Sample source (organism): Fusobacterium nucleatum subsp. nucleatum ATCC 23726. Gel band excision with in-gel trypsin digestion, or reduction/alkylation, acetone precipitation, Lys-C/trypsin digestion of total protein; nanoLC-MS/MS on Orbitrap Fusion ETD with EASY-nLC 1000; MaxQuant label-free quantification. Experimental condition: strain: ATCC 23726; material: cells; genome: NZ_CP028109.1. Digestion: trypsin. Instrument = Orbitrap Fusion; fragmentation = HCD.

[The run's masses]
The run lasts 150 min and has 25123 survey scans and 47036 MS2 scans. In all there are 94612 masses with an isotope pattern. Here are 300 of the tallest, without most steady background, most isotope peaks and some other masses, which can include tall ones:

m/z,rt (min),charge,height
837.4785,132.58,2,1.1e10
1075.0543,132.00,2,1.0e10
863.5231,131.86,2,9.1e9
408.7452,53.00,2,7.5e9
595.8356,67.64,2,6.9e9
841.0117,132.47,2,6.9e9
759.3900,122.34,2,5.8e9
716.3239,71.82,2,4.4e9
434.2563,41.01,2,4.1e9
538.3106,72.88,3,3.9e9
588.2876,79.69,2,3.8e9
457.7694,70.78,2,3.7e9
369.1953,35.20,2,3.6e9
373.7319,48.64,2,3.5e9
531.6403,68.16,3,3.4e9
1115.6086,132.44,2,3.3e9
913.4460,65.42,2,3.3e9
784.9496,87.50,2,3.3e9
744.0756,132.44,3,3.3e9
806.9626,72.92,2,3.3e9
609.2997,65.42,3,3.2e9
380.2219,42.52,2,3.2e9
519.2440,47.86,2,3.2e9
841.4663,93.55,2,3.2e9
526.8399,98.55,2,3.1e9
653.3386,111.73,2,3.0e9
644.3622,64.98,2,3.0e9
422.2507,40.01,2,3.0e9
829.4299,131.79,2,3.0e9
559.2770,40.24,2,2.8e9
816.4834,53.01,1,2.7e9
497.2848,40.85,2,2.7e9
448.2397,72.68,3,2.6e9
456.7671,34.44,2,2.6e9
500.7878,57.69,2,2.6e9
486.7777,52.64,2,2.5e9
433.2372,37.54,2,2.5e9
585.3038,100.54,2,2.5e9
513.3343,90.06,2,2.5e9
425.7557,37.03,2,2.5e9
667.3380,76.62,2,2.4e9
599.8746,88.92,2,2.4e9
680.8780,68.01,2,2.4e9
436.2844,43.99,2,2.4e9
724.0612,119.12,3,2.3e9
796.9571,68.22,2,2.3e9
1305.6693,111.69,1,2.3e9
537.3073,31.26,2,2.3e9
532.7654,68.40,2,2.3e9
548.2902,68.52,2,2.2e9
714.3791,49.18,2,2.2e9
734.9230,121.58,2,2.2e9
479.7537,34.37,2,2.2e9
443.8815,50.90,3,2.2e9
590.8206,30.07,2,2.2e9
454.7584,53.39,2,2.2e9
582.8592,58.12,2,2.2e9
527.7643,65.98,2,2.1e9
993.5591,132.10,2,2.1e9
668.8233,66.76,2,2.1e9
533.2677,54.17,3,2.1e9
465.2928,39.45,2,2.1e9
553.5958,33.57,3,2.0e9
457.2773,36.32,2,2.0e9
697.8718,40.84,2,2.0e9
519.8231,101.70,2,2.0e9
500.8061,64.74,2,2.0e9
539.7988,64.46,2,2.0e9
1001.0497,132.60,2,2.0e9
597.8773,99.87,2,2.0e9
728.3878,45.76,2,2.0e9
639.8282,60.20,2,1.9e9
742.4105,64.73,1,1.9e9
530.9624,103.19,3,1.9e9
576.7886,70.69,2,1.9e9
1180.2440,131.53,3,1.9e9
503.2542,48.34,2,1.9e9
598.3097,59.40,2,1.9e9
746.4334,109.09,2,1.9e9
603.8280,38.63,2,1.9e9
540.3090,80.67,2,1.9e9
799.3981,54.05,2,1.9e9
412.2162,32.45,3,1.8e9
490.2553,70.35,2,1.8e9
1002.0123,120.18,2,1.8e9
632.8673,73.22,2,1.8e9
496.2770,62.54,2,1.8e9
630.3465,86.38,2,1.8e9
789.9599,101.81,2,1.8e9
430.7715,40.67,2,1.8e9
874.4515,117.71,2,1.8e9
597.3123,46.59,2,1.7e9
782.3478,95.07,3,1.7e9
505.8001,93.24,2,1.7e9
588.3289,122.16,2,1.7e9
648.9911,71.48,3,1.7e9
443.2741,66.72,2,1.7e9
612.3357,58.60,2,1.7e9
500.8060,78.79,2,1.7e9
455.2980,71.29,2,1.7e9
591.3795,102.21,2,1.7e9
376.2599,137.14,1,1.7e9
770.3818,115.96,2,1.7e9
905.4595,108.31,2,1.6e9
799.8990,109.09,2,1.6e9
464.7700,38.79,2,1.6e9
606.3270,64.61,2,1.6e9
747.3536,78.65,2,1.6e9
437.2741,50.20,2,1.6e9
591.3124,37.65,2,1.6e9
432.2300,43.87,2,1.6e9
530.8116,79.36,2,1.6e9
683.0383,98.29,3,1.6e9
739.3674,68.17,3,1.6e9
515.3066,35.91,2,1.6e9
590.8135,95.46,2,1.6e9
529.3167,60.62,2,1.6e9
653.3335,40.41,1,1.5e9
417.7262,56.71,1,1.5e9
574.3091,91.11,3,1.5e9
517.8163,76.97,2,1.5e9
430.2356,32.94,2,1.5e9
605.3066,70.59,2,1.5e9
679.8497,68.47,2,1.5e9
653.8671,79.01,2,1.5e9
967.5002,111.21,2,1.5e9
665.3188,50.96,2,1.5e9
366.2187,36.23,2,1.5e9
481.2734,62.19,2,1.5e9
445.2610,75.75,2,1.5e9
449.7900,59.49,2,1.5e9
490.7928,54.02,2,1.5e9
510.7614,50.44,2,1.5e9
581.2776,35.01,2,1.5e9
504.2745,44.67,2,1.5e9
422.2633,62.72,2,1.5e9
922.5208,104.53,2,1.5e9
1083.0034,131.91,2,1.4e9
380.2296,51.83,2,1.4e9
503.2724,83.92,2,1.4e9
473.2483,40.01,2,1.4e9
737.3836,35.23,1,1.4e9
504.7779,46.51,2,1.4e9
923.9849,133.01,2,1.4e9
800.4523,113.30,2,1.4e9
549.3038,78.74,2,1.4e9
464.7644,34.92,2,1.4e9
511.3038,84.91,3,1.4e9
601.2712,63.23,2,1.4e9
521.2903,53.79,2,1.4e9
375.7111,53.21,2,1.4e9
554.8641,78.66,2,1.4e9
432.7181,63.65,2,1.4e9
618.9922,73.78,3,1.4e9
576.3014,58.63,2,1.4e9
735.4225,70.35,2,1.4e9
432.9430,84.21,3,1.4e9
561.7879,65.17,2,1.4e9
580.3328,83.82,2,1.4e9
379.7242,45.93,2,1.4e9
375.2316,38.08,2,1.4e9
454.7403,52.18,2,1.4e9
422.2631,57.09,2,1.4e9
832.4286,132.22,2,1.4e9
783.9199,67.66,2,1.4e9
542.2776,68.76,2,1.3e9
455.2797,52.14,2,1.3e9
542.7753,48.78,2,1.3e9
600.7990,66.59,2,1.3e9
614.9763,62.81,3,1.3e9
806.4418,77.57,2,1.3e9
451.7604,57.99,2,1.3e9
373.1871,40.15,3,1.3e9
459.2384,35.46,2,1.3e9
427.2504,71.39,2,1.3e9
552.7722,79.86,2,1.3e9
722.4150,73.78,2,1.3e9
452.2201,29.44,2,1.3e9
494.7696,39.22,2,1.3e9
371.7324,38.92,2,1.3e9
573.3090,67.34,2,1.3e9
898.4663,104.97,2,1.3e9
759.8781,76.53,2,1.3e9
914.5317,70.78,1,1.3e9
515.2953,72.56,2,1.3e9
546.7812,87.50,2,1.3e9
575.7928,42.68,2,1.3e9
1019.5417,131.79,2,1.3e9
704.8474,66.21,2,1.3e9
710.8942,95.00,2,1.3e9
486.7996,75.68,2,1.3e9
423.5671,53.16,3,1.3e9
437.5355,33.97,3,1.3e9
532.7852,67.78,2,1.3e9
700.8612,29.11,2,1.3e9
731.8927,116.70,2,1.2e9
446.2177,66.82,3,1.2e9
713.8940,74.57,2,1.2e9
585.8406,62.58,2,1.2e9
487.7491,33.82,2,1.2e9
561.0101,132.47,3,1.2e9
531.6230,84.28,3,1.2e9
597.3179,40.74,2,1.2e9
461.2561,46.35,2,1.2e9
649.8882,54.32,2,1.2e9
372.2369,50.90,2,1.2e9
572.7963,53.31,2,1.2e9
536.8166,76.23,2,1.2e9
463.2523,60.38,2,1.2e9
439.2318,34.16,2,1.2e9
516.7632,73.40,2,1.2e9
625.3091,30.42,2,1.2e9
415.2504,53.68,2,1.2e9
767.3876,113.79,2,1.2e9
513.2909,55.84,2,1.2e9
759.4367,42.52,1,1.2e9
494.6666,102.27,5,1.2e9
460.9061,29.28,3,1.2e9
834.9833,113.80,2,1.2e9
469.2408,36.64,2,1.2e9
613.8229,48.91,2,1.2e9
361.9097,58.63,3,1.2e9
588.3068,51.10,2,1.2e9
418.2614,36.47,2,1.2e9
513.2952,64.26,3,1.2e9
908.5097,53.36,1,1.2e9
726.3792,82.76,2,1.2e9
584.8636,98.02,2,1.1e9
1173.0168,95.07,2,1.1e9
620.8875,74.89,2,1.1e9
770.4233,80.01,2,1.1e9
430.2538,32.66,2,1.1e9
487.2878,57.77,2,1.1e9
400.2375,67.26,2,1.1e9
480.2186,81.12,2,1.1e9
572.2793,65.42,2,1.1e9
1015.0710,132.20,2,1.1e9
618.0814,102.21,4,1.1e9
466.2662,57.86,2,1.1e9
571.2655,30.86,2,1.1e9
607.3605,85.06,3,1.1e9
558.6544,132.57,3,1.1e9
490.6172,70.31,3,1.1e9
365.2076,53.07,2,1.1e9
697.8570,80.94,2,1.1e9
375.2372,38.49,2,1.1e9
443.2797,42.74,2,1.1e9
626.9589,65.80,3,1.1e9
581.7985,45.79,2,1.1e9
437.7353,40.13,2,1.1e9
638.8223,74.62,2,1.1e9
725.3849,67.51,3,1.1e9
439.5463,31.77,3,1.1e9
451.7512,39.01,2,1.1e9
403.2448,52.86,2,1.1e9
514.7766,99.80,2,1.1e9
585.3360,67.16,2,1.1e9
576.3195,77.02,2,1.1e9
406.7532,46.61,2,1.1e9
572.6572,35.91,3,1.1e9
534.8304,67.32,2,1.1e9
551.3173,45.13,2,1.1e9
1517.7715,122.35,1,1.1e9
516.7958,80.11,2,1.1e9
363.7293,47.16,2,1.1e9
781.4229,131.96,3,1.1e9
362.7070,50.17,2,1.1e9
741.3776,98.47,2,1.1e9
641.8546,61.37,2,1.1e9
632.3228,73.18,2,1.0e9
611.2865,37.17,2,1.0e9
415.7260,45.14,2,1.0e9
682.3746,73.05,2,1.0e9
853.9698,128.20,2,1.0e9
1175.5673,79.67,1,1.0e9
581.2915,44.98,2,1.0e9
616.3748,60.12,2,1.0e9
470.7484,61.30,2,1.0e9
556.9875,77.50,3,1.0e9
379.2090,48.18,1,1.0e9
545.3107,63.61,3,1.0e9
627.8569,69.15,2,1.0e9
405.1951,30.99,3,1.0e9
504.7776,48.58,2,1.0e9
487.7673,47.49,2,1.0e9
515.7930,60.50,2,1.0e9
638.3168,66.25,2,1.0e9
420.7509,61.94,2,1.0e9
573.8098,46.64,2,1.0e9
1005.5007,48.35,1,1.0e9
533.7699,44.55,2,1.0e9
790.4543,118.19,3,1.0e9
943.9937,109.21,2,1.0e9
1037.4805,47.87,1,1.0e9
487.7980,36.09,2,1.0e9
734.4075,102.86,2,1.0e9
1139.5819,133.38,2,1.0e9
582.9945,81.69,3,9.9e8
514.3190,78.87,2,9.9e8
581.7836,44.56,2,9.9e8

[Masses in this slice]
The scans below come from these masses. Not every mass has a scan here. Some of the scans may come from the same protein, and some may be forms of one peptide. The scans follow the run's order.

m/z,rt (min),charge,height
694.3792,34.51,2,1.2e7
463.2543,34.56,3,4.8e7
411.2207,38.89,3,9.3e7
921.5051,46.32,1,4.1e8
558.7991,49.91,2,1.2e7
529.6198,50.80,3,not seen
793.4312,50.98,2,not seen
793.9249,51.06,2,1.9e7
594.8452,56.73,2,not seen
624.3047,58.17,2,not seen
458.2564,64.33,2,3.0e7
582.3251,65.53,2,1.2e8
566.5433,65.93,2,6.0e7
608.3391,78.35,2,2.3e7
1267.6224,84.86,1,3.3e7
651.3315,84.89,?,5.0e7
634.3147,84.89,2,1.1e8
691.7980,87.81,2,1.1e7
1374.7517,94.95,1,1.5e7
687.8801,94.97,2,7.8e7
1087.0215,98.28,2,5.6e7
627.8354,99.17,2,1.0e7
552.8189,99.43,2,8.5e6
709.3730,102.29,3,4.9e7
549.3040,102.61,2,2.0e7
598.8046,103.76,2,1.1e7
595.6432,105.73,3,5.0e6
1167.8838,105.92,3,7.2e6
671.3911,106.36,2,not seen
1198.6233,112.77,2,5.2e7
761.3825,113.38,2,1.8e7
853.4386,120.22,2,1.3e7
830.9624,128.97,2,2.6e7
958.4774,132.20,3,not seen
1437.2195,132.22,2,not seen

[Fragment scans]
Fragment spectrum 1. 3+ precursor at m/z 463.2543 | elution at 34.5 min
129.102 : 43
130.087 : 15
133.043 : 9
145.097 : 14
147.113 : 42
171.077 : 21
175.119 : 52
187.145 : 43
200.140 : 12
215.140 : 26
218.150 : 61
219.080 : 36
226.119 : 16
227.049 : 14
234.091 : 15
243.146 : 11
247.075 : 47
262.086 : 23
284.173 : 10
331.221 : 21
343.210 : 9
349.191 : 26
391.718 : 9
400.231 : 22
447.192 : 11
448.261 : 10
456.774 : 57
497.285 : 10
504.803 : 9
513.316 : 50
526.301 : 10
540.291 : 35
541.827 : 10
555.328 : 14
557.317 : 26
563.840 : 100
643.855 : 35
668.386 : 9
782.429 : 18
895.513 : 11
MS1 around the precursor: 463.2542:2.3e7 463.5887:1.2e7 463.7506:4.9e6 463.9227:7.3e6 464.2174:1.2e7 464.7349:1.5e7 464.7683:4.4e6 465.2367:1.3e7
Interpretation: TC[+57.0215]TLLNKPERR - 99%
Source protein: Hypoxanthine phosphoribosyltransferase (hpt, D5RFY7)
What each peak is: y1 (175.119), y2 (331.221), y4 (557.317), y5++ (343.210), y6++ (400.231), y7++ (456.774), y8++ (513.316), y9++ (563.840), y10++ (643.855), b2 (262.086), y4-NH3 (540.291), y5-NH3 (668.386), y6-NH3 (782.429), y6-NH3++ (391.718), y7-NH3 (895.513), y7-NH3++ (448.261), y8-NH3++ (504.803), y9-NH3++ (555.328), a2 (234.091), int(TL-CO) (187.145), int(TL) (215.140), int(NK) (243.146), immonium C(cam) (133.043)

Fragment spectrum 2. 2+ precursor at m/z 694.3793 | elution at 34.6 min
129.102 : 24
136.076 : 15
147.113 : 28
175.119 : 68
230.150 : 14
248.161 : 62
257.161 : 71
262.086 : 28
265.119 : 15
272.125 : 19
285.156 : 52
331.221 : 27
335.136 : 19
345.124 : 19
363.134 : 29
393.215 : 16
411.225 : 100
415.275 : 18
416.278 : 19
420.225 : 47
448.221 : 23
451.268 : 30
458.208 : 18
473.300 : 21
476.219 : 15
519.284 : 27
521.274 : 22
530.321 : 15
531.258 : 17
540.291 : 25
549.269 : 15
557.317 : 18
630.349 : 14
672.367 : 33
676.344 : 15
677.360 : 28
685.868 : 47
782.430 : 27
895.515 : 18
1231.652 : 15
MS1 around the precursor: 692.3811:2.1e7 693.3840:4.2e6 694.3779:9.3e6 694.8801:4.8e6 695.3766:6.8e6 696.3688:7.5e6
Same neutral mass as scan 1, in a different charge state and at about the same time. Shared peaks include scan 1's b2, y1, y2 and y4.
Interpretation: TC[+57.0215]TLLNKPERR - 99%
Source protein: Hypoxanthine phosphoribosyltransferase (hpt, D5RFY7)
What each peak is: y1 (175.119), y2 (331.221), y4 (557.317), b2 (262.086), b3 (363.134), b4 (476.219), y4-NH3 (540.291), y6-NH3 (782.430), y7-NH3 (895.515), b3-H2O (345.124), b4-H2O (458.208), a3 (335.136), a4 (448.221), precursor-NH3++ (685.868)

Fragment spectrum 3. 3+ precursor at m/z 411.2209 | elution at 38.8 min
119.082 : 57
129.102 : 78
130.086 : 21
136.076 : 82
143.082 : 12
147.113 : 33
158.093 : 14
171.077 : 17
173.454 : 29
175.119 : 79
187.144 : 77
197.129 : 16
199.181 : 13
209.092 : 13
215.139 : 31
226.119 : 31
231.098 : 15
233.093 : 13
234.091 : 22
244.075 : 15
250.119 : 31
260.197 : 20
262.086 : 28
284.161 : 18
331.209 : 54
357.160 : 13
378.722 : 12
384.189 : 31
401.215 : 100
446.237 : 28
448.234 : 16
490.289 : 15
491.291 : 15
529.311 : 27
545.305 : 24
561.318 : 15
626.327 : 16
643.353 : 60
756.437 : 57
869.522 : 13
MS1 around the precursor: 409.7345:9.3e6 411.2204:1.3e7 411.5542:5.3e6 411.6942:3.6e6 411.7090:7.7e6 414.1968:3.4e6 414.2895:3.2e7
Against scan 1, this peptide measures about 156.10 Da lighter. The peaks in common include that scan's b2 and y1. Moved by the same mass, divided by the ion's charge: that scan's y4 to 401.215 (y3 here), y7++ to 378.722 (y6++ here).
Interpretation: TC[+57.0215]TLLNKPER - 99%
Source protein: Hypoxanthine phosphoribosyltransferase (hpt, D5RFY7)
What each peak is: y1 (175.119), y3 (401.215), y4 (529.311), y5 (643.353), y6 (756.437), y6++ (378.722), y7 (869.522), b2 (262.086), y1-NH3 (158.093), y3-NH3 (384.189), y5-NH3 (626.327), b2-H2O (244.075), a2 (234.091)

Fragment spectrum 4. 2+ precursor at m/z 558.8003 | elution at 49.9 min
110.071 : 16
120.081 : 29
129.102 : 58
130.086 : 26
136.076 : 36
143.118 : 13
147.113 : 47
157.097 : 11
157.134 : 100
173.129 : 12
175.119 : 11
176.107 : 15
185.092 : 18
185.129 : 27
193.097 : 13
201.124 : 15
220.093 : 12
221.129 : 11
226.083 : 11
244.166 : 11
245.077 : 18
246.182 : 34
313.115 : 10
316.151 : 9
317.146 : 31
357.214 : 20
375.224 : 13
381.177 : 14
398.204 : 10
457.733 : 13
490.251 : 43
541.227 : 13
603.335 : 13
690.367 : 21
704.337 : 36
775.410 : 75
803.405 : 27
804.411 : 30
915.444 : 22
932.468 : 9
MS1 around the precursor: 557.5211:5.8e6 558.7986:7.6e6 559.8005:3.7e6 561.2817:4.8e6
Interpretation: ALQNSIDEVK - 99%
Source protein: Addiction module antitoxin, RelB/DinJ family (HMPREF0397_0682, D5RBU7)
What each peak is: y1 (147.113), y2 (246.182), y3 (375.224), y4 (490.251), y5 (603.335), y6 (690.367), y7 (804.411), y8 (932.468), b2 (185.129), y1-H2O (129.102), y1-NH3 (130.086), y3-H2O (357.214), y8-NH3 (915.444), y8-H2O++ (457.733), a2 (157.134), int(SI-CO) (173.129), int(SI) (201.124), int(DE) (245.077), int(SID) (316.151)

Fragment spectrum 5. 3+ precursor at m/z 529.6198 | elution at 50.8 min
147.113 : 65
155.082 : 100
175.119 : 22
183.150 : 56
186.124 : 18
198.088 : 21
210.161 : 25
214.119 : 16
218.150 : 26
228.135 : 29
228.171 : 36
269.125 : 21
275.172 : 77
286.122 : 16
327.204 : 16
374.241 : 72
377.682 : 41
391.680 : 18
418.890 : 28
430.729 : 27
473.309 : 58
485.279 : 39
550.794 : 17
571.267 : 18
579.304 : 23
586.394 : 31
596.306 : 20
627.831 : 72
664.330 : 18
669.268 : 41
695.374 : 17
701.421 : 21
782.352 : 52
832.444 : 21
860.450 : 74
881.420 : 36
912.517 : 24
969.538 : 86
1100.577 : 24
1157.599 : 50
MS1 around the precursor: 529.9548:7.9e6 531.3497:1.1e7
Interpretation: AGSAIN[+0.9840]VLPVHSQHR - 50% or AGSAINVLPVHSQHR picked at isotope +1 - 5%
Source protein: DUF4132 domain-containing protein (HMPREF0397_1478, D5RE43), if the peptide is right
What each peak is for the leading candidate: y1 (175.119), y5 (664.330), y7 (860.450), y7++ (430.729), b3-H2O (198.088), b4-H2O (269.125), b7-H2O (596.306)

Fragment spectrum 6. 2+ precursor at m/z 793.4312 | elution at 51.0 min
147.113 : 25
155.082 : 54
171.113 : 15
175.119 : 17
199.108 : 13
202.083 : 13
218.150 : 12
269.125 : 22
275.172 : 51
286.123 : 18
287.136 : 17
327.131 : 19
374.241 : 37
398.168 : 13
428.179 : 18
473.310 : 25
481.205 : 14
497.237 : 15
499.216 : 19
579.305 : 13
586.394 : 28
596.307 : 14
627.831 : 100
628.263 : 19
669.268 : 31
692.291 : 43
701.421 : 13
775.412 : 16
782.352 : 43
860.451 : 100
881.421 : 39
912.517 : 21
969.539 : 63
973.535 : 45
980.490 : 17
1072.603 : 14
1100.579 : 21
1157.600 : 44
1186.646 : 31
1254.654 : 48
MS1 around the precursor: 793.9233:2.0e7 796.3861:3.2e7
Interpretation: AGSAINVLPVHSQHR - 90%
Source protein: DUF4132 domain-containing protein (HMPREF0397_1478, D5RE43)
What each peak is: y1 (175.119), y7 (860.451), y8 (973.535), y9 (1072.603), y10 (1186.646), b4 (287.136), b4-H2O (269.125), b6-NH3 (497.237), b7-NH3 (596.307)

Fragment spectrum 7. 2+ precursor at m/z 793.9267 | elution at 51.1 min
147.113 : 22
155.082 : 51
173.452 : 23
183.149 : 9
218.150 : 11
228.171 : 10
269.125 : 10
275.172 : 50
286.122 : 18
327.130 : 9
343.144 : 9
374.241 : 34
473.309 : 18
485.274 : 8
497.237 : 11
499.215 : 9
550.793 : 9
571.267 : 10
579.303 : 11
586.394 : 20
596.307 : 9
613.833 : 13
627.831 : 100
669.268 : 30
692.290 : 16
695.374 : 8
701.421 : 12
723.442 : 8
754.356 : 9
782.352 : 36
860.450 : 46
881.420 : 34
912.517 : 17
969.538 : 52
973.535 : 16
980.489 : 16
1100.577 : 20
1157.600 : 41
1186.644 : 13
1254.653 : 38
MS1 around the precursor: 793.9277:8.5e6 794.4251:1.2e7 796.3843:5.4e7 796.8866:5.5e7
Interpretation: AGSAINVLPVHSQHR picked at isotope +1 - 55%
Source protein: DUF4132 domain-containing protein (HMPREF0397_1478, D5RE43), if the peptide is right
What each peak is: y7 (860.450), y8 (973.535), y10 (1186.644), b4-H2O (269.125), b6-NH3 (497.237), b7-NH3 (596.307)

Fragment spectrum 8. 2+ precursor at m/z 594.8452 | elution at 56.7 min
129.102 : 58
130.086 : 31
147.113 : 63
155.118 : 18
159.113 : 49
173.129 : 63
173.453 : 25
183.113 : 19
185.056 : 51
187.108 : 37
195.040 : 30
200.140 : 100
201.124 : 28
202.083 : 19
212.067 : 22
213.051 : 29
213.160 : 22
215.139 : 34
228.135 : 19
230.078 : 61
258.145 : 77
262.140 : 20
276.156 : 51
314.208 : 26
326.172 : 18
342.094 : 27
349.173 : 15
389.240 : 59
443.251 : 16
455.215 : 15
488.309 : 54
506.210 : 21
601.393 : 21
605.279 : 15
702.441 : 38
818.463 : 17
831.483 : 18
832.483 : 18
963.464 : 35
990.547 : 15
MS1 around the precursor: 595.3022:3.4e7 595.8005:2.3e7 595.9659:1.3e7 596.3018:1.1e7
Interpretation: SVAIKDDSLLK - 90%
Source protein: DUF4132 domain-containing protein (HMPREF0397_1478, D5RE43)
What each peak is: y1 (147.113), y7 (818.463), b2 (187.108), b3 (258.145), y1-H2O (129.102), y1-NH3 (130.086), a2 (159.113), int(SLL) (314.208)
Probably mixed in: DNEETIVIEK/2 at m/z 595.30, with b2 (230.078), y2 (276.156), y3 (389.240), y4 (488.309), y5 (601.393), y6 (702.441), y7 (831.483)

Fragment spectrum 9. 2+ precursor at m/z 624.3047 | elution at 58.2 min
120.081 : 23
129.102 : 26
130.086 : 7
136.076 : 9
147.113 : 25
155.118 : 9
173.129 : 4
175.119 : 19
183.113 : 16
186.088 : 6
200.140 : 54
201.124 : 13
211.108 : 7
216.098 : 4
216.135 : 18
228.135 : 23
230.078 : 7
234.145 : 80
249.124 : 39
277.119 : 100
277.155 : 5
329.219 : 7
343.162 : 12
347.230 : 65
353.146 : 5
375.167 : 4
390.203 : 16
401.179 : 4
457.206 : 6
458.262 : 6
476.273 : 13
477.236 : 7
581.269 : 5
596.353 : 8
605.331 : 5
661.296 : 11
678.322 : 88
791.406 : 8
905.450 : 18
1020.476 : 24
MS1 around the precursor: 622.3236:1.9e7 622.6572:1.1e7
Interpretation: NLDNIPYNER - 99%
Source protein: DUF4132 domain-containing protein (HMPREF0397_1478, D5RE43)
What each peak is: y1 (175.119), y4 (581.269), y5 (678.322), y6 (791.406), y7 (905.450), y8 (1020.476), b2 (228.135), b3 (343.162), b4 (457.206), y3-NH3 (401.179), y5-NH3 (661.296), b2-NH3 (211.108), a2 (200.140), int(PYN) (375.167), immonium Y (136.076)

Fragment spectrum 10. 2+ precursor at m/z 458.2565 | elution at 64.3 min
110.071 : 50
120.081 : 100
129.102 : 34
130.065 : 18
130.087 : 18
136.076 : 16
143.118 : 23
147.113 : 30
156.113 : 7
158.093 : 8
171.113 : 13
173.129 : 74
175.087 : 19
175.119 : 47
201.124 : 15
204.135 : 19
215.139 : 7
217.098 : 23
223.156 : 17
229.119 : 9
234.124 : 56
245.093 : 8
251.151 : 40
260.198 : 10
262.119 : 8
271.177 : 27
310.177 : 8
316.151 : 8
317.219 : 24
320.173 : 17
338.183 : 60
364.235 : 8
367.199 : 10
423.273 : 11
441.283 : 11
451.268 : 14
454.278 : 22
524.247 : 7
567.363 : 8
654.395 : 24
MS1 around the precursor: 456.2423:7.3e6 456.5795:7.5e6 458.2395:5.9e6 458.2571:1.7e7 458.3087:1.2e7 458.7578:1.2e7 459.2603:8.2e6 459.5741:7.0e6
Interpretation: NFSLHLGK - 99%
Source protein: Endonuclease GajA/Old nuclease/RecF-like AAA domain-containing protein (HMPREF0397_1965, D5RFI0)
What each peak is: y1 (147.113), y2 (204.135), y3 (317.219), y4 (454.278), y5 (567.363), y6 (654.395), b2 (262.119), y1-H2O (129.102), y1-NH3 (130.087), b2-NH3 (245.093), a2 (234.124), int(SLH-H2O) (320.173), int(SLH) (338.183), int(LHL) (364.235), int(SLHL) (451.268), immonium H (110.071), immonium F (120.081)

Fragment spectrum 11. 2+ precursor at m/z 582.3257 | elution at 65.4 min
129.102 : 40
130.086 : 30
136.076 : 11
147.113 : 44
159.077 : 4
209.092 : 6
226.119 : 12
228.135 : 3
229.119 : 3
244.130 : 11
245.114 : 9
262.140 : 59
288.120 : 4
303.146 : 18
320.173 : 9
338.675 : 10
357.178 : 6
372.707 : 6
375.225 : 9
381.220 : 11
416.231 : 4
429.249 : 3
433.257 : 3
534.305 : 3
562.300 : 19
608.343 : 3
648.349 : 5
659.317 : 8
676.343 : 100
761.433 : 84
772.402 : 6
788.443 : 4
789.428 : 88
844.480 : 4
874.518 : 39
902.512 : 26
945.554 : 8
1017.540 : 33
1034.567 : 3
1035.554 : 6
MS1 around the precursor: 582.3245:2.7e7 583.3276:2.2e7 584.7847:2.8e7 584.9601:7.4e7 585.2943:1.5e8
Interpretation: YRIENLIDK - 99%
Source protein: Hypoxanthine phosphoribosyltransferase (hpt, D5RFY7)
What each peak is: y1 (147.113), y2 (262.140), y3 (375.225), y7 (844.480), b2 (320.173), b3 (433.257), b4 (562.300), b5 (676.343), b5++ (338.675), b6 (789.428), b7 (902.512), b8 (1017.540), y1-H2O (129.102), y1-NH3 (130.086), y2-H2O (244.130), y2-NH3 (245.114), b2-NH3 (303.146), b3-NH3 (416.231), b5-NH3 (659.317), b6-NH3 (772.402), a4 (534.305), a5 (648.349), a6 (761.433), a7 (874.518), int(NL) (228.135), int(ID) (229.119), int(IEN) (357.178), immonium Y (136.076)

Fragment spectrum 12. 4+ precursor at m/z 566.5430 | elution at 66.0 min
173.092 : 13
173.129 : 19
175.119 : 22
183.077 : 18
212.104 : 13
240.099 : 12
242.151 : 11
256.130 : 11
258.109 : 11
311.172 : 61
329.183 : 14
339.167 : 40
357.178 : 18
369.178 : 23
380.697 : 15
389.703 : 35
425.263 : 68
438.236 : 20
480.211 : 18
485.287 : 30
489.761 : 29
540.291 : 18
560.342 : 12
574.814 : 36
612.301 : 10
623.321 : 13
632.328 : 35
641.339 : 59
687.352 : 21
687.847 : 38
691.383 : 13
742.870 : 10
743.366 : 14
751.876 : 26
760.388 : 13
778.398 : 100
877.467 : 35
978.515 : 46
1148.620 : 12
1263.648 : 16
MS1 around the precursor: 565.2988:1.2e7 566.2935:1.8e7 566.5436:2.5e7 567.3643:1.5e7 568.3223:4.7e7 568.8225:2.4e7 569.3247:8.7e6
Interpretation: not identified

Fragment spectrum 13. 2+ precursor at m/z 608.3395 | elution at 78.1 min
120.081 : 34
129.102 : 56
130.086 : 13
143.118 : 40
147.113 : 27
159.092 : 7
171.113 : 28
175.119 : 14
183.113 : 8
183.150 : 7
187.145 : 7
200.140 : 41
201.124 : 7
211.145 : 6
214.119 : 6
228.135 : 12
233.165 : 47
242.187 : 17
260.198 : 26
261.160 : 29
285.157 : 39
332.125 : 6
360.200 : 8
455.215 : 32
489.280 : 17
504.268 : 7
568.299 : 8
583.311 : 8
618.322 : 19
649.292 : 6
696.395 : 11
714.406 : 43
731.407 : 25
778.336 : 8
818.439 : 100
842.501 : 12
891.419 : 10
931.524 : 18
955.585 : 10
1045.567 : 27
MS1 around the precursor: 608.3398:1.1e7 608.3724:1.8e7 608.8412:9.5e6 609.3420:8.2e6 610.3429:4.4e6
Interpretation: AVNISLENLSR - 99%
Source protein: DUF4132 domain-containing protein (HMPREF0397_1478, D5RE43)
What each peak is: y1 (175.119), y4 (489.280), y5 (618.322), y6 (731.407), y7 (818.439), y8 (931.524), y9 (1045.567), b2 (171.113), b3 (285.157), a2 (143.118)
Probably mixed in: FIIKPIEDIK/2 at m/z 608.37, with y1 (147.113), y2 (260.198), b2 (261.160), y4 (504.268), y6 (714.406), y7 (842.501), y8 (955.585)

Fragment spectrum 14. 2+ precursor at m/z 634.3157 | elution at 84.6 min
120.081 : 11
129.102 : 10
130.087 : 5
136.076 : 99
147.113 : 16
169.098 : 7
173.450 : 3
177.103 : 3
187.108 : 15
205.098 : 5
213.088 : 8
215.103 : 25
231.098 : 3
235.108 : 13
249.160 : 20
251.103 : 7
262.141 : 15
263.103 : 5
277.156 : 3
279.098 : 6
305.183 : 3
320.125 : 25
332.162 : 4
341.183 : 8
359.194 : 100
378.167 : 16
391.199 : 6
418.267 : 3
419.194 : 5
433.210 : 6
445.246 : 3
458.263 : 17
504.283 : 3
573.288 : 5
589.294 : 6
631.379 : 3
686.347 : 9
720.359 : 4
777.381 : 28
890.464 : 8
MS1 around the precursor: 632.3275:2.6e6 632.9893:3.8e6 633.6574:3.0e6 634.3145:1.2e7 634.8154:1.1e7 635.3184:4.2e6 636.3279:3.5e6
Interpretation: VDYIGFDVPDK - 99%
Source protein: Hypoxanthine phosphoribosyltransferase (hpt, D5RFY7)
What each peak is: y1 (147.113), y2 (262.141), y3 (359.194), y4 (458.263), y5 (573.288), y6 (720.359), y7 (777.381), y8 (890.464), b2 (215.103), b3 (378.167), y1-H2O (129.102), y1-NH3 (130.087), y3-H2O (341.183), a2 (187.108), int(GF-CO) (177.103), int(GF) (205.098), int(PD) (213.088), int(FD-CO) (235.108), int(YI-CO) (249.160), int(DY-CO) (251.103), int(FD) (263.103), int(YI) (277.156), int(DY) (279.098), int(GFD) (320.125), int(GFDV) (419.194), int(IGFD) (433.210), immonium F (120.081), immonium Y (136.076)

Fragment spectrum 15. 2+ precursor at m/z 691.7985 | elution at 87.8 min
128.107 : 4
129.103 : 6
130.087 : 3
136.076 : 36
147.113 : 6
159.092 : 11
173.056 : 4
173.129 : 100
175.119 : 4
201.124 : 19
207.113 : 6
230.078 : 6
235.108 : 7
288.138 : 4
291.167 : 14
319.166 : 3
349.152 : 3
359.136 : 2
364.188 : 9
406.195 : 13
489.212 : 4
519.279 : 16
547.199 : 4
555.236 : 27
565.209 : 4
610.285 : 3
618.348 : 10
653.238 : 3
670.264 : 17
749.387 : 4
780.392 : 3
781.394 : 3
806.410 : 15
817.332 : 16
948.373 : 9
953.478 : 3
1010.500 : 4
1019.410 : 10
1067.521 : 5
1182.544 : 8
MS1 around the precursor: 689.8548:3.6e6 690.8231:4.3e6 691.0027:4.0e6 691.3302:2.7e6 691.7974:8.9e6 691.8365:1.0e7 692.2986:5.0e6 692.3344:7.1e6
Interpretation: SLYAMFN[+0.9840]GC[+57.0215]YR - 99%
Source protein: Endonuclease GajA/Old nuclease/RecF-like AAA domain-containing protein (HMPREF0397_1965, D5RFI0)
What each peak is: y1 (175.119), y4 (555.236), y5 (670.264), y6 (817.332), y7 (948.373), y8 (1019.410), b2 (201.124), b3 (364.188), y5-NH3 (653.238), a2 (173.129), int(N[+0.9840]G) (173.056), int(YA-CO) (207.113), int(YA) (235.108), immonium Y (136.076)

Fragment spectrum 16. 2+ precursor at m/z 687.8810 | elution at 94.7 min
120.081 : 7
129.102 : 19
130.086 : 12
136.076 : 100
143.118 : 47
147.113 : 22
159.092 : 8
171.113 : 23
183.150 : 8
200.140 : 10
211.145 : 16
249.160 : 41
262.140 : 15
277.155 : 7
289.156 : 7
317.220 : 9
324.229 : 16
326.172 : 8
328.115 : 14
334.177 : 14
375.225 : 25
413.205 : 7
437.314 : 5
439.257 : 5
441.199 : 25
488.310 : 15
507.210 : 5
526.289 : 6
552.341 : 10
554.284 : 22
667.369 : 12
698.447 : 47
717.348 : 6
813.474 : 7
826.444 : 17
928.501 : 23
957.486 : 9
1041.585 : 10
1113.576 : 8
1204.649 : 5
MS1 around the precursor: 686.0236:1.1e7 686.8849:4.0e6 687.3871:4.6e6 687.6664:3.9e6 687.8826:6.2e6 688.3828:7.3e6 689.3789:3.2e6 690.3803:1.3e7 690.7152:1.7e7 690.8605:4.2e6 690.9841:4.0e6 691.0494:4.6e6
Interpretation: AVYIDDPLILDK - 99%
Source protein: Endonuclease GajA/Old nuclease/RecF-like AAA domain-containing protein (HMPREF0397_1965, D5RFI0)
What each peak is: y1 (147.113), y2 (262.140), y3 (375.225), y4 (488.310), y6 (698.447), y7 (813.474), y8 (928.501), y9 (1041.585), y10 (1204.649), b2 (171.113), b3 (334.177), y1-H2O (129.102), y1-NH3 (130.086), a2 (143.118), int(PL-CO) (183.150), int(PL) (211.145), int(YI-CO) (249.160), int(YI) (277.155), int(PLI) (324.229), int(DPL) (326.172), int(DDP) (328.115), int(PLIL) (437.314), int(DPLI) (439.257), int(IDDP) (441.199), int(YIDD) (507.210), int(PLILD) (552.341), immonium Y (136.076)

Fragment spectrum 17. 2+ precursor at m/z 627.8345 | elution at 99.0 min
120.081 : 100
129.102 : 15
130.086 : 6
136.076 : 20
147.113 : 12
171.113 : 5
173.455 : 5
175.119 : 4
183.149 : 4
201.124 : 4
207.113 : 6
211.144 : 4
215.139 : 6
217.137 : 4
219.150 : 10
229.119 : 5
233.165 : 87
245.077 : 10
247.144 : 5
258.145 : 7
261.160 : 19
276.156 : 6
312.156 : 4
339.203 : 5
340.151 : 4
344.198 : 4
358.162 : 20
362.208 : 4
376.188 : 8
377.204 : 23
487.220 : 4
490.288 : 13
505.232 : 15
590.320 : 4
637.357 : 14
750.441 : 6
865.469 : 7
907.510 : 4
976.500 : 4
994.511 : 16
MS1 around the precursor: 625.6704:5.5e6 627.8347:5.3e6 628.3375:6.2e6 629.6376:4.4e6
Interpretation: FIEDIFLTEK - 99%
Source protein: DUF4132 domain-containing protein (HMPREF0397_1478, D5RE43)
What each peak is: y1 (147.113), y2 (276.156), y3 (377.204), y4 (490.288), y5 (637.357), y6 (750.441), y7 (865.469), y8 (994.511), b2 (261.160), b4 (505.232), y1-H2O (129.102), y1-NH3 (130.086), y2-H2O (258.145), y8-H2O (976.500), b4-H2O (487.220), a2 (233.165), a3 (362.208), int(DI-CO) (201.124), int(LT) (215.139), int(DI) (229.119), int(ED) (245.077), int(IED-H2O) (340.151), int(IED) (358.162), int(DIF) (376.188), immonium F (120.081)

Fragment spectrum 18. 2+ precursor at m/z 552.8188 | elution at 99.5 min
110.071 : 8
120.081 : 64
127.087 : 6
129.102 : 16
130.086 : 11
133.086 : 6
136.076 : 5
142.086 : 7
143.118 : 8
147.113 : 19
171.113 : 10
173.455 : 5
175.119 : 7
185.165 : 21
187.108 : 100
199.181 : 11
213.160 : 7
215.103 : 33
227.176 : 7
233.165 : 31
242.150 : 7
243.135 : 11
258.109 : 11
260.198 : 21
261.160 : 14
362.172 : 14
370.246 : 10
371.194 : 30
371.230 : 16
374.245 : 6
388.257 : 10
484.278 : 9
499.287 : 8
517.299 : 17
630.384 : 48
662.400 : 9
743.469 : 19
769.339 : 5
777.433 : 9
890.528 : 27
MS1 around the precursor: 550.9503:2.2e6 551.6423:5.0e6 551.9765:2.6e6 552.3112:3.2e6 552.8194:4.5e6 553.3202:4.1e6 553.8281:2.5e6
Interpretation: DVFILEQIK - 99%
Source protein: DUF4132 domain-containing protein (HMPREF0397_1478, D5RE43)
What each peak is: y1 (147.113), y2 (260.198), y3 (388.257), y4 (517.299), y5 (630.384), y6 (743.469), b2 (215.103), b3 (362.172), y1-H2O (129.102), y1-NH3 (130.086), y3-H2O (370.246), y3-NH3 (371.230), y4-H2O (499.287), a2 (187.108), int(IL-CO) (199.181), int(IL) (227.176), int(FI-CO) (233.165), int(QI) (242.150), int(LE) (243.135), int(EQ) (258.109), int(FI) (261.160), int(LEQ) (371.194), int(FIL) (374.245), int(ILEQ) (484.278), immonium F (120.081)

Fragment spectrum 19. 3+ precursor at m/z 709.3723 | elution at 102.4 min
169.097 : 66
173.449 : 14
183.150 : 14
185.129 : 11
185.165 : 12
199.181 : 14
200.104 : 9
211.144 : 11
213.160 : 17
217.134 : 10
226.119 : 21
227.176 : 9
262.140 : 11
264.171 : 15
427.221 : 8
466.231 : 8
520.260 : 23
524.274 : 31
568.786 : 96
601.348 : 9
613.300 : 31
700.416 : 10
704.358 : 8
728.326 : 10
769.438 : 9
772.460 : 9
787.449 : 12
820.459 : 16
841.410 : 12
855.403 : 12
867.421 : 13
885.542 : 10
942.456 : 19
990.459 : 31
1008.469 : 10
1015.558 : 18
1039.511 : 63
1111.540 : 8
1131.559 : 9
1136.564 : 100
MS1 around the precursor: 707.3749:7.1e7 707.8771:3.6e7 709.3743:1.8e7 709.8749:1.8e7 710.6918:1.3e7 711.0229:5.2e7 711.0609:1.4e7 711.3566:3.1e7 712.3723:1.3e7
Interpretation: RIPFSVSIDPFYSNENIK - 90%
Source protein: Addiction module antitoxin, RelB/DinJ family (HMPREF0397_0682, D5RBU7)
What each peak is: y6 (704.358), y7 (867.421), y9 (1111.540), b5 (601.348), b6 (700.416), b7 (787.449), b9 (1015.558), b7-H2O (769.438)

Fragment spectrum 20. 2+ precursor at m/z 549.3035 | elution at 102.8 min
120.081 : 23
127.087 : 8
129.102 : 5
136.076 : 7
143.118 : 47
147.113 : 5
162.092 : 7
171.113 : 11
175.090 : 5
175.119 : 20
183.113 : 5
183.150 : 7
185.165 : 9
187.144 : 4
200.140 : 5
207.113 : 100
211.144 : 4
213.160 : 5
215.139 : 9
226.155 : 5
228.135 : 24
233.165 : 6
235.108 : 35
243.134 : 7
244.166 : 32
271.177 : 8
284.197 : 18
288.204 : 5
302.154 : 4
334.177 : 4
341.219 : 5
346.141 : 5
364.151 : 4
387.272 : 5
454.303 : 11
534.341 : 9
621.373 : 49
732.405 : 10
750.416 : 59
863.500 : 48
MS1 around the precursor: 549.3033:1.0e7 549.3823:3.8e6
Interpretation: SFIESFVLR - 99%
Source protein: DUF4132 domain-containing protein (HMPREF0397_1478, D5RE43)
What each peak is: y1 (175.119), y2 (288.204), y3 (387.272), y4 (534.341), y5 (621.373), y6 (750.416), y7 (863.500), b2 (235.108), y2-NH3 (271.177), y6-H2O (732.405), a2 (207.113), int(VL-CO) (185.165), int(VL) (213.160), int(IE-CO) (215.139), int(IE) (243.134), int(SFV) (334.177), int(ESF-H2O) (346.141), int(ESF) (364.151), immonium F (120.081)

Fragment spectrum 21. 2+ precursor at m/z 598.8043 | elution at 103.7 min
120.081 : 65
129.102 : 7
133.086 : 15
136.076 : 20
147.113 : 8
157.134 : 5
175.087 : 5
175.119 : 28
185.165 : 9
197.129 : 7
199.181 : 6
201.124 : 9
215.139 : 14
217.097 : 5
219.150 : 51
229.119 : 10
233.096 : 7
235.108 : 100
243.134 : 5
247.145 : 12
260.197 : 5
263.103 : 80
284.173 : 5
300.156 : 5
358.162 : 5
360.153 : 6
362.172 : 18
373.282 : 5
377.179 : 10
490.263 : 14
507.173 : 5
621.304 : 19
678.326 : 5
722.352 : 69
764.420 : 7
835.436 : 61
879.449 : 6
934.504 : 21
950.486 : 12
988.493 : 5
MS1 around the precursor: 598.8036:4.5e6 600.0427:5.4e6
Interpretation: DFVITMLSDR - 99%
Source protein: DUF4132 domain-containing protein (HMPREF0397_1478, D5RE43)
What each peak is: y1 (175.119), y3 (377.179), y4 (490.263), y5 (621.304), y6 (722.352), y7 (835.436), y8 (934.504), b2 (263.103), b3 (362.172), y3-NH3 (360.153), a2 (235.108), int(IT-H2O) (197.129), int(LS) (201.124), int(IT) (215.139), int(FV-CO) (219.150), int(TM) (233.096), int(FV) (247.145), immonium F (120.081)

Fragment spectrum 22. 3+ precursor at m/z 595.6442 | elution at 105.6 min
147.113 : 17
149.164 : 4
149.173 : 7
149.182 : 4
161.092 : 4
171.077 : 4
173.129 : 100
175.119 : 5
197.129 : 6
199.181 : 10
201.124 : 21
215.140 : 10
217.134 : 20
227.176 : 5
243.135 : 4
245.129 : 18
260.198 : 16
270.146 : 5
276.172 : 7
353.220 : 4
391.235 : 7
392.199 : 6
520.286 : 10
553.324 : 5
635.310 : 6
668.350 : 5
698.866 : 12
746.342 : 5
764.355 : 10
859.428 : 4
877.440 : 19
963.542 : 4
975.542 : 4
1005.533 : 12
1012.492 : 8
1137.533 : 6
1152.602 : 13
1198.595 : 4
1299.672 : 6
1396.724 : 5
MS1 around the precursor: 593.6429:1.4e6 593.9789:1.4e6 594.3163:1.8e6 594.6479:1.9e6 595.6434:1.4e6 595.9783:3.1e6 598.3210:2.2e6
Interpretation: SLSTPFFKLEDMELK - 99%
Source protein: Endonuclease GajA/Old nuclease/RecF-like AAA domain-containing protein (HMPREF0397_1965, D5RFI0)
What each peak is: y1 (147.113), y2 (260.198), y4 (520.286), y5 (635.310), y6 (764.355), y7 (877.440), y8 (1005.533), y9 (1152.602), y10 (1299.672), y11 (1396.724), y11++ (698.866), b2 (201.124), y6-H2O (746.342), y7-H2O (859.428), b3-H2O (270.146), a2 (173.129), int(LE-CO) (215.140), int(PF-CO) (217.134), int(LE) (243.135), int(PF) (245.129), int(FK) (276.172), int(PFF) (392.199)

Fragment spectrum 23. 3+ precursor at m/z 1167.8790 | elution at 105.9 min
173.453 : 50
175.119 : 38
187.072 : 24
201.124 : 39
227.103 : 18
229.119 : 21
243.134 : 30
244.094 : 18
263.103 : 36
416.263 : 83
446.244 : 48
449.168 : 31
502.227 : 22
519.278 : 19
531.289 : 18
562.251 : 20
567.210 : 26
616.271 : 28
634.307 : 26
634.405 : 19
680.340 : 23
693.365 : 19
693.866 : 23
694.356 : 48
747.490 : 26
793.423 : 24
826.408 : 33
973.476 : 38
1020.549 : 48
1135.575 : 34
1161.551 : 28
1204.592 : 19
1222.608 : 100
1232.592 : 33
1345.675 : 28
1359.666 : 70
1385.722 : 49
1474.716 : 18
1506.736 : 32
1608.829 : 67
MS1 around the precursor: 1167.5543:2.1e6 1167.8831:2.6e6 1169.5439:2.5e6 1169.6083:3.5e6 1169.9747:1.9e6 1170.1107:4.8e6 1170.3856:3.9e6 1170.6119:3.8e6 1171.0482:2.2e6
Interpretation: ESERNPLFSTAIEEN[+0.9840]NYFHSDNLVYDLQR - 40% or ESERNPLFSTAIEENN[+0.9840]YFHSDNLVYDLQR - 30% or ESERNPLFSTAIEENNYFHSDNLVYDLQR picked at isotope +1 - 15%
Source protein: Endonuclease GajA/Old nuclease/RecF-like AAA domain-containing protein (HMPREF0397_1965, D5RFI0)
What each peak is for the leading candidate: y1 (175.119), y3 (416.263), y4 (531.289), y5 (694.356), y6 (793.423), y8 (1020.549), y9 (1135.575), y10 (1222.608), y11 (1359.666), y11++ (680.340), y12 (1506.736), b4 (502.227), b5 (616.271), b7 (826.408), b8 (973.476), b10 (1161.551), b11 (1232.592), b12 (1345.675), b13 (1474.716), y10-H2O (1204.592), int(DL-CO) (201.124), int(DL) (229.119), int(IE) (243.134)

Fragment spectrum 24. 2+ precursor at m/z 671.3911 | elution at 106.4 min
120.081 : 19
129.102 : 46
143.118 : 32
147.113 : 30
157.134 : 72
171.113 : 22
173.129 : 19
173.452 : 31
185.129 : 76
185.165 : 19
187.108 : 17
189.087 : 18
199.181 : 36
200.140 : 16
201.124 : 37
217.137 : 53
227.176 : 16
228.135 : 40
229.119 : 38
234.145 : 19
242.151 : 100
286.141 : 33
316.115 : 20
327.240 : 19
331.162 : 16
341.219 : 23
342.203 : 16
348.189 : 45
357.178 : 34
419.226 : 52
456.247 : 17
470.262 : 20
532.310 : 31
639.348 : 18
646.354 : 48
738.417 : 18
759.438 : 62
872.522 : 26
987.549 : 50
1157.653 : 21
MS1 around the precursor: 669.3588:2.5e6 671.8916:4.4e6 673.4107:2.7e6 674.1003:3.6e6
Interpretation: LAGLDILNLANSK - 99%
Source protein: DUF4132 domain-containing protein (HMPREF0397_1478, D5RE43)
What each peak is: y1 (147.113), y2 (234.145), y3 (348.189), y4 (419.226), y5 (532.310), y6 (646.354), y7 (759.438), y8 (872.522), y9 (987.549), y11 (1157.653), b2 (185.129), b3 (242.151), b5 (470.262), y1-H2O (129.102), y3-NH3 (331.162), a2 (157.134), int(GL-CO) (143.118), int(GL) (171.113), int(IL-CO) (199.181), int(LN-CO) (200.140), int(LD-CO) (201.124), int(IL) (227.176), int(LN) (228.135), int(LD) (229.119), int(GLD) (286.141), int(ILN) (341.219), int(LDI) (342.203), int(AGLD) (357.178), int(DILN) (456.247)

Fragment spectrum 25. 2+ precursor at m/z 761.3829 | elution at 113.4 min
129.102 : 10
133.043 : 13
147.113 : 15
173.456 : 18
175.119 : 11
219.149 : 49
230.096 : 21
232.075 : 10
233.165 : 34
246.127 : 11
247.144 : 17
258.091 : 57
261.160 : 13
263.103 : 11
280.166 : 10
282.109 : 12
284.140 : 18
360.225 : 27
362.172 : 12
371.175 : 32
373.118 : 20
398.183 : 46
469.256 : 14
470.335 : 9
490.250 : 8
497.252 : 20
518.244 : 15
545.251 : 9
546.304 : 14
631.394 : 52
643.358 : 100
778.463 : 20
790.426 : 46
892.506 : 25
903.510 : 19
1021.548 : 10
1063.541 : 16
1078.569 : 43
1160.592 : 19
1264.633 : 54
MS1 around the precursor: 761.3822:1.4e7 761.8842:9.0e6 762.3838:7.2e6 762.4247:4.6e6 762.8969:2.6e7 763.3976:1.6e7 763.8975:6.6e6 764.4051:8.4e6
Interpretation: VFDPC[+57.0215]IFPWNVK - 99%
Source protein: DUF4132 domain-containing protein (HMPREF0397_1478, D5RE43)
What each peak is: y1 (147.113), y3 (360.225), y4 (546.304), y5 (643.358), y6 (790.426), y7 (903.510), y8 (1063.541), y9 (1160.592), b2 (247.144), b3 (362.172), y1-H2O (129.102), a2 (219.149), int(PC[+57.0215]I) (371.175), int(DPC[+57.0215]) (373.118), int(PWN) (398.183), int(PWNV) (497.252), int(PC[+57.0215]IF) (518.244), int(FPWN) (545.251), immonium C(cam) (133.043)

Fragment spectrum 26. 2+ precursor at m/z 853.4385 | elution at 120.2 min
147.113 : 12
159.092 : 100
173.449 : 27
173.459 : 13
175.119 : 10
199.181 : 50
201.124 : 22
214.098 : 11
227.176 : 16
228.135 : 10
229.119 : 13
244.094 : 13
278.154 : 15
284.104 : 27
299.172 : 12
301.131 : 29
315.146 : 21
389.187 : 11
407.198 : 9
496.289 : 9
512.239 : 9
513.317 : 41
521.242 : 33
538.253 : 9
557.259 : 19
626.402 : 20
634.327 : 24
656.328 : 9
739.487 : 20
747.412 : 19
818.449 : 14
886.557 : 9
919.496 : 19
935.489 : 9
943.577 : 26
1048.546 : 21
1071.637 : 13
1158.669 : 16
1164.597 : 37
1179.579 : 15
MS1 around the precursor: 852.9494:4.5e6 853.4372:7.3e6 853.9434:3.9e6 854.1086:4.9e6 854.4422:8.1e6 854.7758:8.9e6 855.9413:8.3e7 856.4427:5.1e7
Interpretation: LIWNMETALINEMK - 99%
Source protein: DUF4132 domain-containing protein (HMPREF0397_1478, D5RE43)
What each peak is: y1 (147.113), y2 (278.154), y3 (407.198), y4 (521.242), y5 (634.327), y6 (747.412), y7 (818.449), y8 (919.496), y9 (1048.546), y10 (1179.579), b2 (227.176), y3-H2O (389.187), a2 (199.181), int(IN) (228.135), int(NE) (244.094), int(WN) (301.131), immonium W (159.092)

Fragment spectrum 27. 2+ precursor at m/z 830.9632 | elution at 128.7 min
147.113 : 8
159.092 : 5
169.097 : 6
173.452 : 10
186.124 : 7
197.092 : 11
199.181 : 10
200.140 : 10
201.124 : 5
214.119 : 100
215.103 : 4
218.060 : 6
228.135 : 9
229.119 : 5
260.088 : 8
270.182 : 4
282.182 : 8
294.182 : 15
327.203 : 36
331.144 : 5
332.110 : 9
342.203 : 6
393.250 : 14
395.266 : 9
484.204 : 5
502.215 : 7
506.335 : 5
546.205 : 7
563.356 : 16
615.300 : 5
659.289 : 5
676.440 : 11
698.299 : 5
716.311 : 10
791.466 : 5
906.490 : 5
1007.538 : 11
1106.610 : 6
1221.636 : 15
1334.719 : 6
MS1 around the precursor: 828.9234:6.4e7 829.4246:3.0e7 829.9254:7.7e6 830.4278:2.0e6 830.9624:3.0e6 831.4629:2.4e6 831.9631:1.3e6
Interpretation: VNLIDVTDDIGIVFK - 99%
Source protein: Endonuclease GajA/Old nuclease/RecF-like AAA domain-containing protein (HMPREF0397_1965, D5RFI0)
What each peak is: y1 (147.113), y2 (294.182), y3 (393.250), y4 (506.335), y5 (563.356), y6 (676.440), y7 (791.466), y8 (906.490), y9 (1007.538), y10 (1106.610), y11 (1221.636), y12 (1334.719), b2 (214.119), b3 (327.203), b2-NH3 (197.092), a2 (186.124), int(NL-CO) (200.140), int(VT) (201.124), int(DV) (215.103), int(NL) (228.135), int(ID) (229.119), int(GIV) (270.182), int(TDD) (332.110), int(LID) (342.203)

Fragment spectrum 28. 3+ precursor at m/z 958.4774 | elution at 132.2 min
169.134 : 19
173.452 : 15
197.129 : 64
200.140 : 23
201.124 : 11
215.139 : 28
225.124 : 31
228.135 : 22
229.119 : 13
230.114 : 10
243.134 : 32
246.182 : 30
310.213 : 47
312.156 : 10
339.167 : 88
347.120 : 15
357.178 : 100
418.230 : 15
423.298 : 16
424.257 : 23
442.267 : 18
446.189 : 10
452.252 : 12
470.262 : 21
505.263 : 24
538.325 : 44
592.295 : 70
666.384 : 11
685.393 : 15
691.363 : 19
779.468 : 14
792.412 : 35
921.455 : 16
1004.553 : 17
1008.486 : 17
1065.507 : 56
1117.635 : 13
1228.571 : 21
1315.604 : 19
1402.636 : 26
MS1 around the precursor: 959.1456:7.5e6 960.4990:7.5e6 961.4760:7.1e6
Interpretation: ELNIPVIIDFMSVSSYGSETVSSGDVK - 70% or EINIPVIIDFMSVSSYGSETVSSGDVK - 25%
Source protein: Hypoxanthine phosphoribosyltransferase (hpt, D5RFY7)
What each peak is for the leading candidate: y2 (246.182), y4 (418.230), y5 (505.263), y6 (592.295), y7 (691.363), y8 (792.412), y9 (921.455), y10 (1008.486), y11 (1065.507), y12 (1228.571), y13 (1315.604), y14 (1402.636), b2 (243.134), b3 (357.178), b4 (470.262), b6 (666.384), b7 (779.468), b2-H2O (225.124), b3-H2O (339.167), b4-H2O (452.252), a2 (215.139), a4 (442.267), int(PV-CO) (169.134), int(PV) (197.129), int(LN-CO) (200.140), int(TV) (201.124), int(LN) (228.135), int(ID) (229.119), int(IPV) (310.213), int(SSGD) (347.120), int(IPVI) (423.298), int(NIPV) (424.257), int(PVIID) (538.325), int(PVIIDF) (685.393)

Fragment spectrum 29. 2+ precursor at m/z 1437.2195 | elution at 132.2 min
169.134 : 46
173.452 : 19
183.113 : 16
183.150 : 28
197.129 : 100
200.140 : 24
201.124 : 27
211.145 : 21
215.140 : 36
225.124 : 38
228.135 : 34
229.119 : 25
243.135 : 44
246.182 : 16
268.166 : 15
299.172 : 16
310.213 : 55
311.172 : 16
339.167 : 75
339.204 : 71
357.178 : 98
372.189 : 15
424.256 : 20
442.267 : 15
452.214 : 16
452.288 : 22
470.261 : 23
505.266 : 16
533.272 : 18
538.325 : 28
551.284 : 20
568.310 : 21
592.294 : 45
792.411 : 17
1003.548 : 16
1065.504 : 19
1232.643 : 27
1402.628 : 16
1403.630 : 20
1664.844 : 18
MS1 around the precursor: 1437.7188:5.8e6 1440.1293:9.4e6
Interpretation: ELNIPVIIDFMSVSSYGSETVSSGDVK - 65% or EINIPVIIDFMSVSSYGSETVSSGDVK - 25%
Source protein: Hypoxanthine phosphoribosyltransferase (hpt, D5RFY7)
What each peak is for the leading candidate: y2 (246.182), y5 (505.266), y6 (592.294), y8 (792.411), y11 (1065.504), y14 (1402.628), b2 (243.135), b3 (357.178), b4 (470.261), b2-H2O (225.124), b3-H2O (339.167), a2 (215.140), a4 (442.267), int(IPV) (310.213), int(NIPV) (424.256), int(PVIID) (538.325), y14 isotope (1403.630)

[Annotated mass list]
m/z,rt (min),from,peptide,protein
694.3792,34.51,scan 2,TC[+57.0215]TLLNKPERR,hpt
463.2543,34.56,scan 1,TC[+57.0215]TLLNKPERR,hpt
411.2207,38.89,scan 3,TC[+57.0215]TLLNKPER,hpt
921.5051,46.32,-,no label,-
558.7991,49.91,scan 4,ALQNSIDEVK,"Addiction module antitoxin, RelB/DinJ family (D5RBU7)"
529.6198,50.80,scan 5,AGSAIN[+0.9840]VLPVHSQHR (uncertain),"DUF4132 domain-containing protein (D5RE43), if the peptide is right"
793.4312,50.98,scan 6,AGSAINVLPVHSQHR,DUF4132 domain-containing protein (D5RE43)
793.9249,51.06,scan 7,AGSAINVLPVHSQHR picked at isotope +1 (uncertain),"DUF4132 domain-containing protein (D5RE43), if the peptide is right"
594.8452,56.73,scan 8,SVAIKDDSLLK,DUF4132 domain-containing protein (D5RE43)
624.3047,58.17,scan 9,NLDNIPYNER,DUF4132 domain-containing protein (D5RE43)
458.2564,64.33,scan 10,NFSLHLGK,Endonuclease GajA/Old nuclease/RecF-like AAA domain-containing protein (D5RFI0)
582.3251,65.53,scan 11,YRIENLIDK,hpt
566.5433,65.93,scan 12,no label,-
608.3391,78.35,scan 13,AVNISLENLSR,DUF4132 domain-containing protein (D5RE43)
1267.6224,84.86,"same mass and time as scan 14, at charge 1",VDYIGFDVPDK,hpt
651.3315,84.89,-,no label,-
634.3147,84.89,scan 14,VDYIGFDVPDK,hpt
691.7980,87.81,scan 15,SLYAMFN[+0.9840]GC[+57.0215]YR,Endonuclease GajA/Old nuclease/RecF-like AAA domain-containing protein (D5RFI0)
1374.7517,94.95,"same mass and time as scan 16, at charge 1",AVYIDDPLILDK,Endonuclease GajA/Old nuclease/RecF-like AAA domain-containing protein (D5RFI0)
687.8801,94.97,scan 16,AVYIDDPLILDK,Endonuclease GajA/Old nuclease/RecF-like AAA domain-containing protein (D5RFI0)
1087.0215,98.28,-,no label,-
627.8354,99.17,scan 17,FIEDIFLTEK,DUF4132 domain-containing protein (D5RE43)
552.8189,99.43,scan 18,DVFILEQIK,DUF4132 domain-containing protein (D5RE43)
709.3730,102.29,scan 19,RIPFSVSIDPFYSNENIK,"Addiction module antitoxin, RelB/DinJ family (D5RBU7)"
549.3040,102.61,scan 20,SFIESFVLR,DUF4132 domain-containing protein (D5RE43)
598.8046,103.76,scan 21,DFVITMLSDR,DUF4132 domain-containing protein (D5RE43)
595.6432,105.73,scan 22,SLSTPFFKLEDMELK,Endonuclease GajA/Old nuclease/RecF-like AAA domain-containing protein (D5RFI0)
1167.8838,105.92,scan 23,ESERNPLFSTAIEEN[+0.9840]NYFHSDNLVYDLQR (uncertain),Endonuclease GajA/Old nuclease/RecF-like AAA domain-containing protein (D5RFI0)
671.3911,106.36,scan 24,LAGLDILNLANSK,DUF4132 domain-containing protein (D5RE43)
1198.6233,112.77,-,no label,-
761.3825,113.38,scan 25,VFDPC[+57.0215]IFPWNVK,DUF4132 domain-containing protein (D5RE43)
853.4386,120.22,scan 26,LIWNMETALINEMK,DUF4132 domain-containing protein (D5RE43)
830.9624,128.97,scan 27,VNLIDVTDDIGIVFK,Endonuclease GajA/Old nuclease/RecF-like AAA domain-containing protein (D5RFI0)
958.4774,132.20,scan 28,ELNIPVIIDFMSVSSYGSETVSSGDVK (I or L uncertain),hpt
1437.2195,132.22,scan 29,ELNIPVIIDFMSVSSYGSETVSSGDVK (I or L uncertain),hpt

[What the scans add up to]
- Scans 1, 2, 3, 11, 14, 28 and 29: 5 peptides of Hypoxanthine phosphoribosyltransferase (hpt, D5RFY7). These scans cover residues 3-11, 53-79, 124-134 and 140-150 of its 175 residues.
- Scans 4 and 19: 2 peptides of Addiction module antitoxin, RelB/DinJ family (HMPREF0397_0682, D5RBU7). These scans cover residues 51-78 of its 94 residues.
- Scans 6, 8, 9, 13, 17, 18, 20, 21, 24, 25 and 26: 11 peptides of DUF4132 domain-containing protein (HMPREF0397_1478, D5RE43). These scans cover residues 34-43, 438-449, 506-515, 583-595, 730-739, 909-917, 1292-1302, 1312-1325, 1447-1457, 1666-1680 and 1712-1720 of its 1720 residues. Scans 5 and 7 may belong here too.
- Scans 10, 15, 16, 22, 23 and 27: 6 peptides of Endonuclease GajA/Old nuclease/RecF-like AAA domain-containing protein (HMPREF0397_1965, D5RFI0). These scans cover residues 38-48, 72-79, 219-259 and 412-441 of its 449 residues.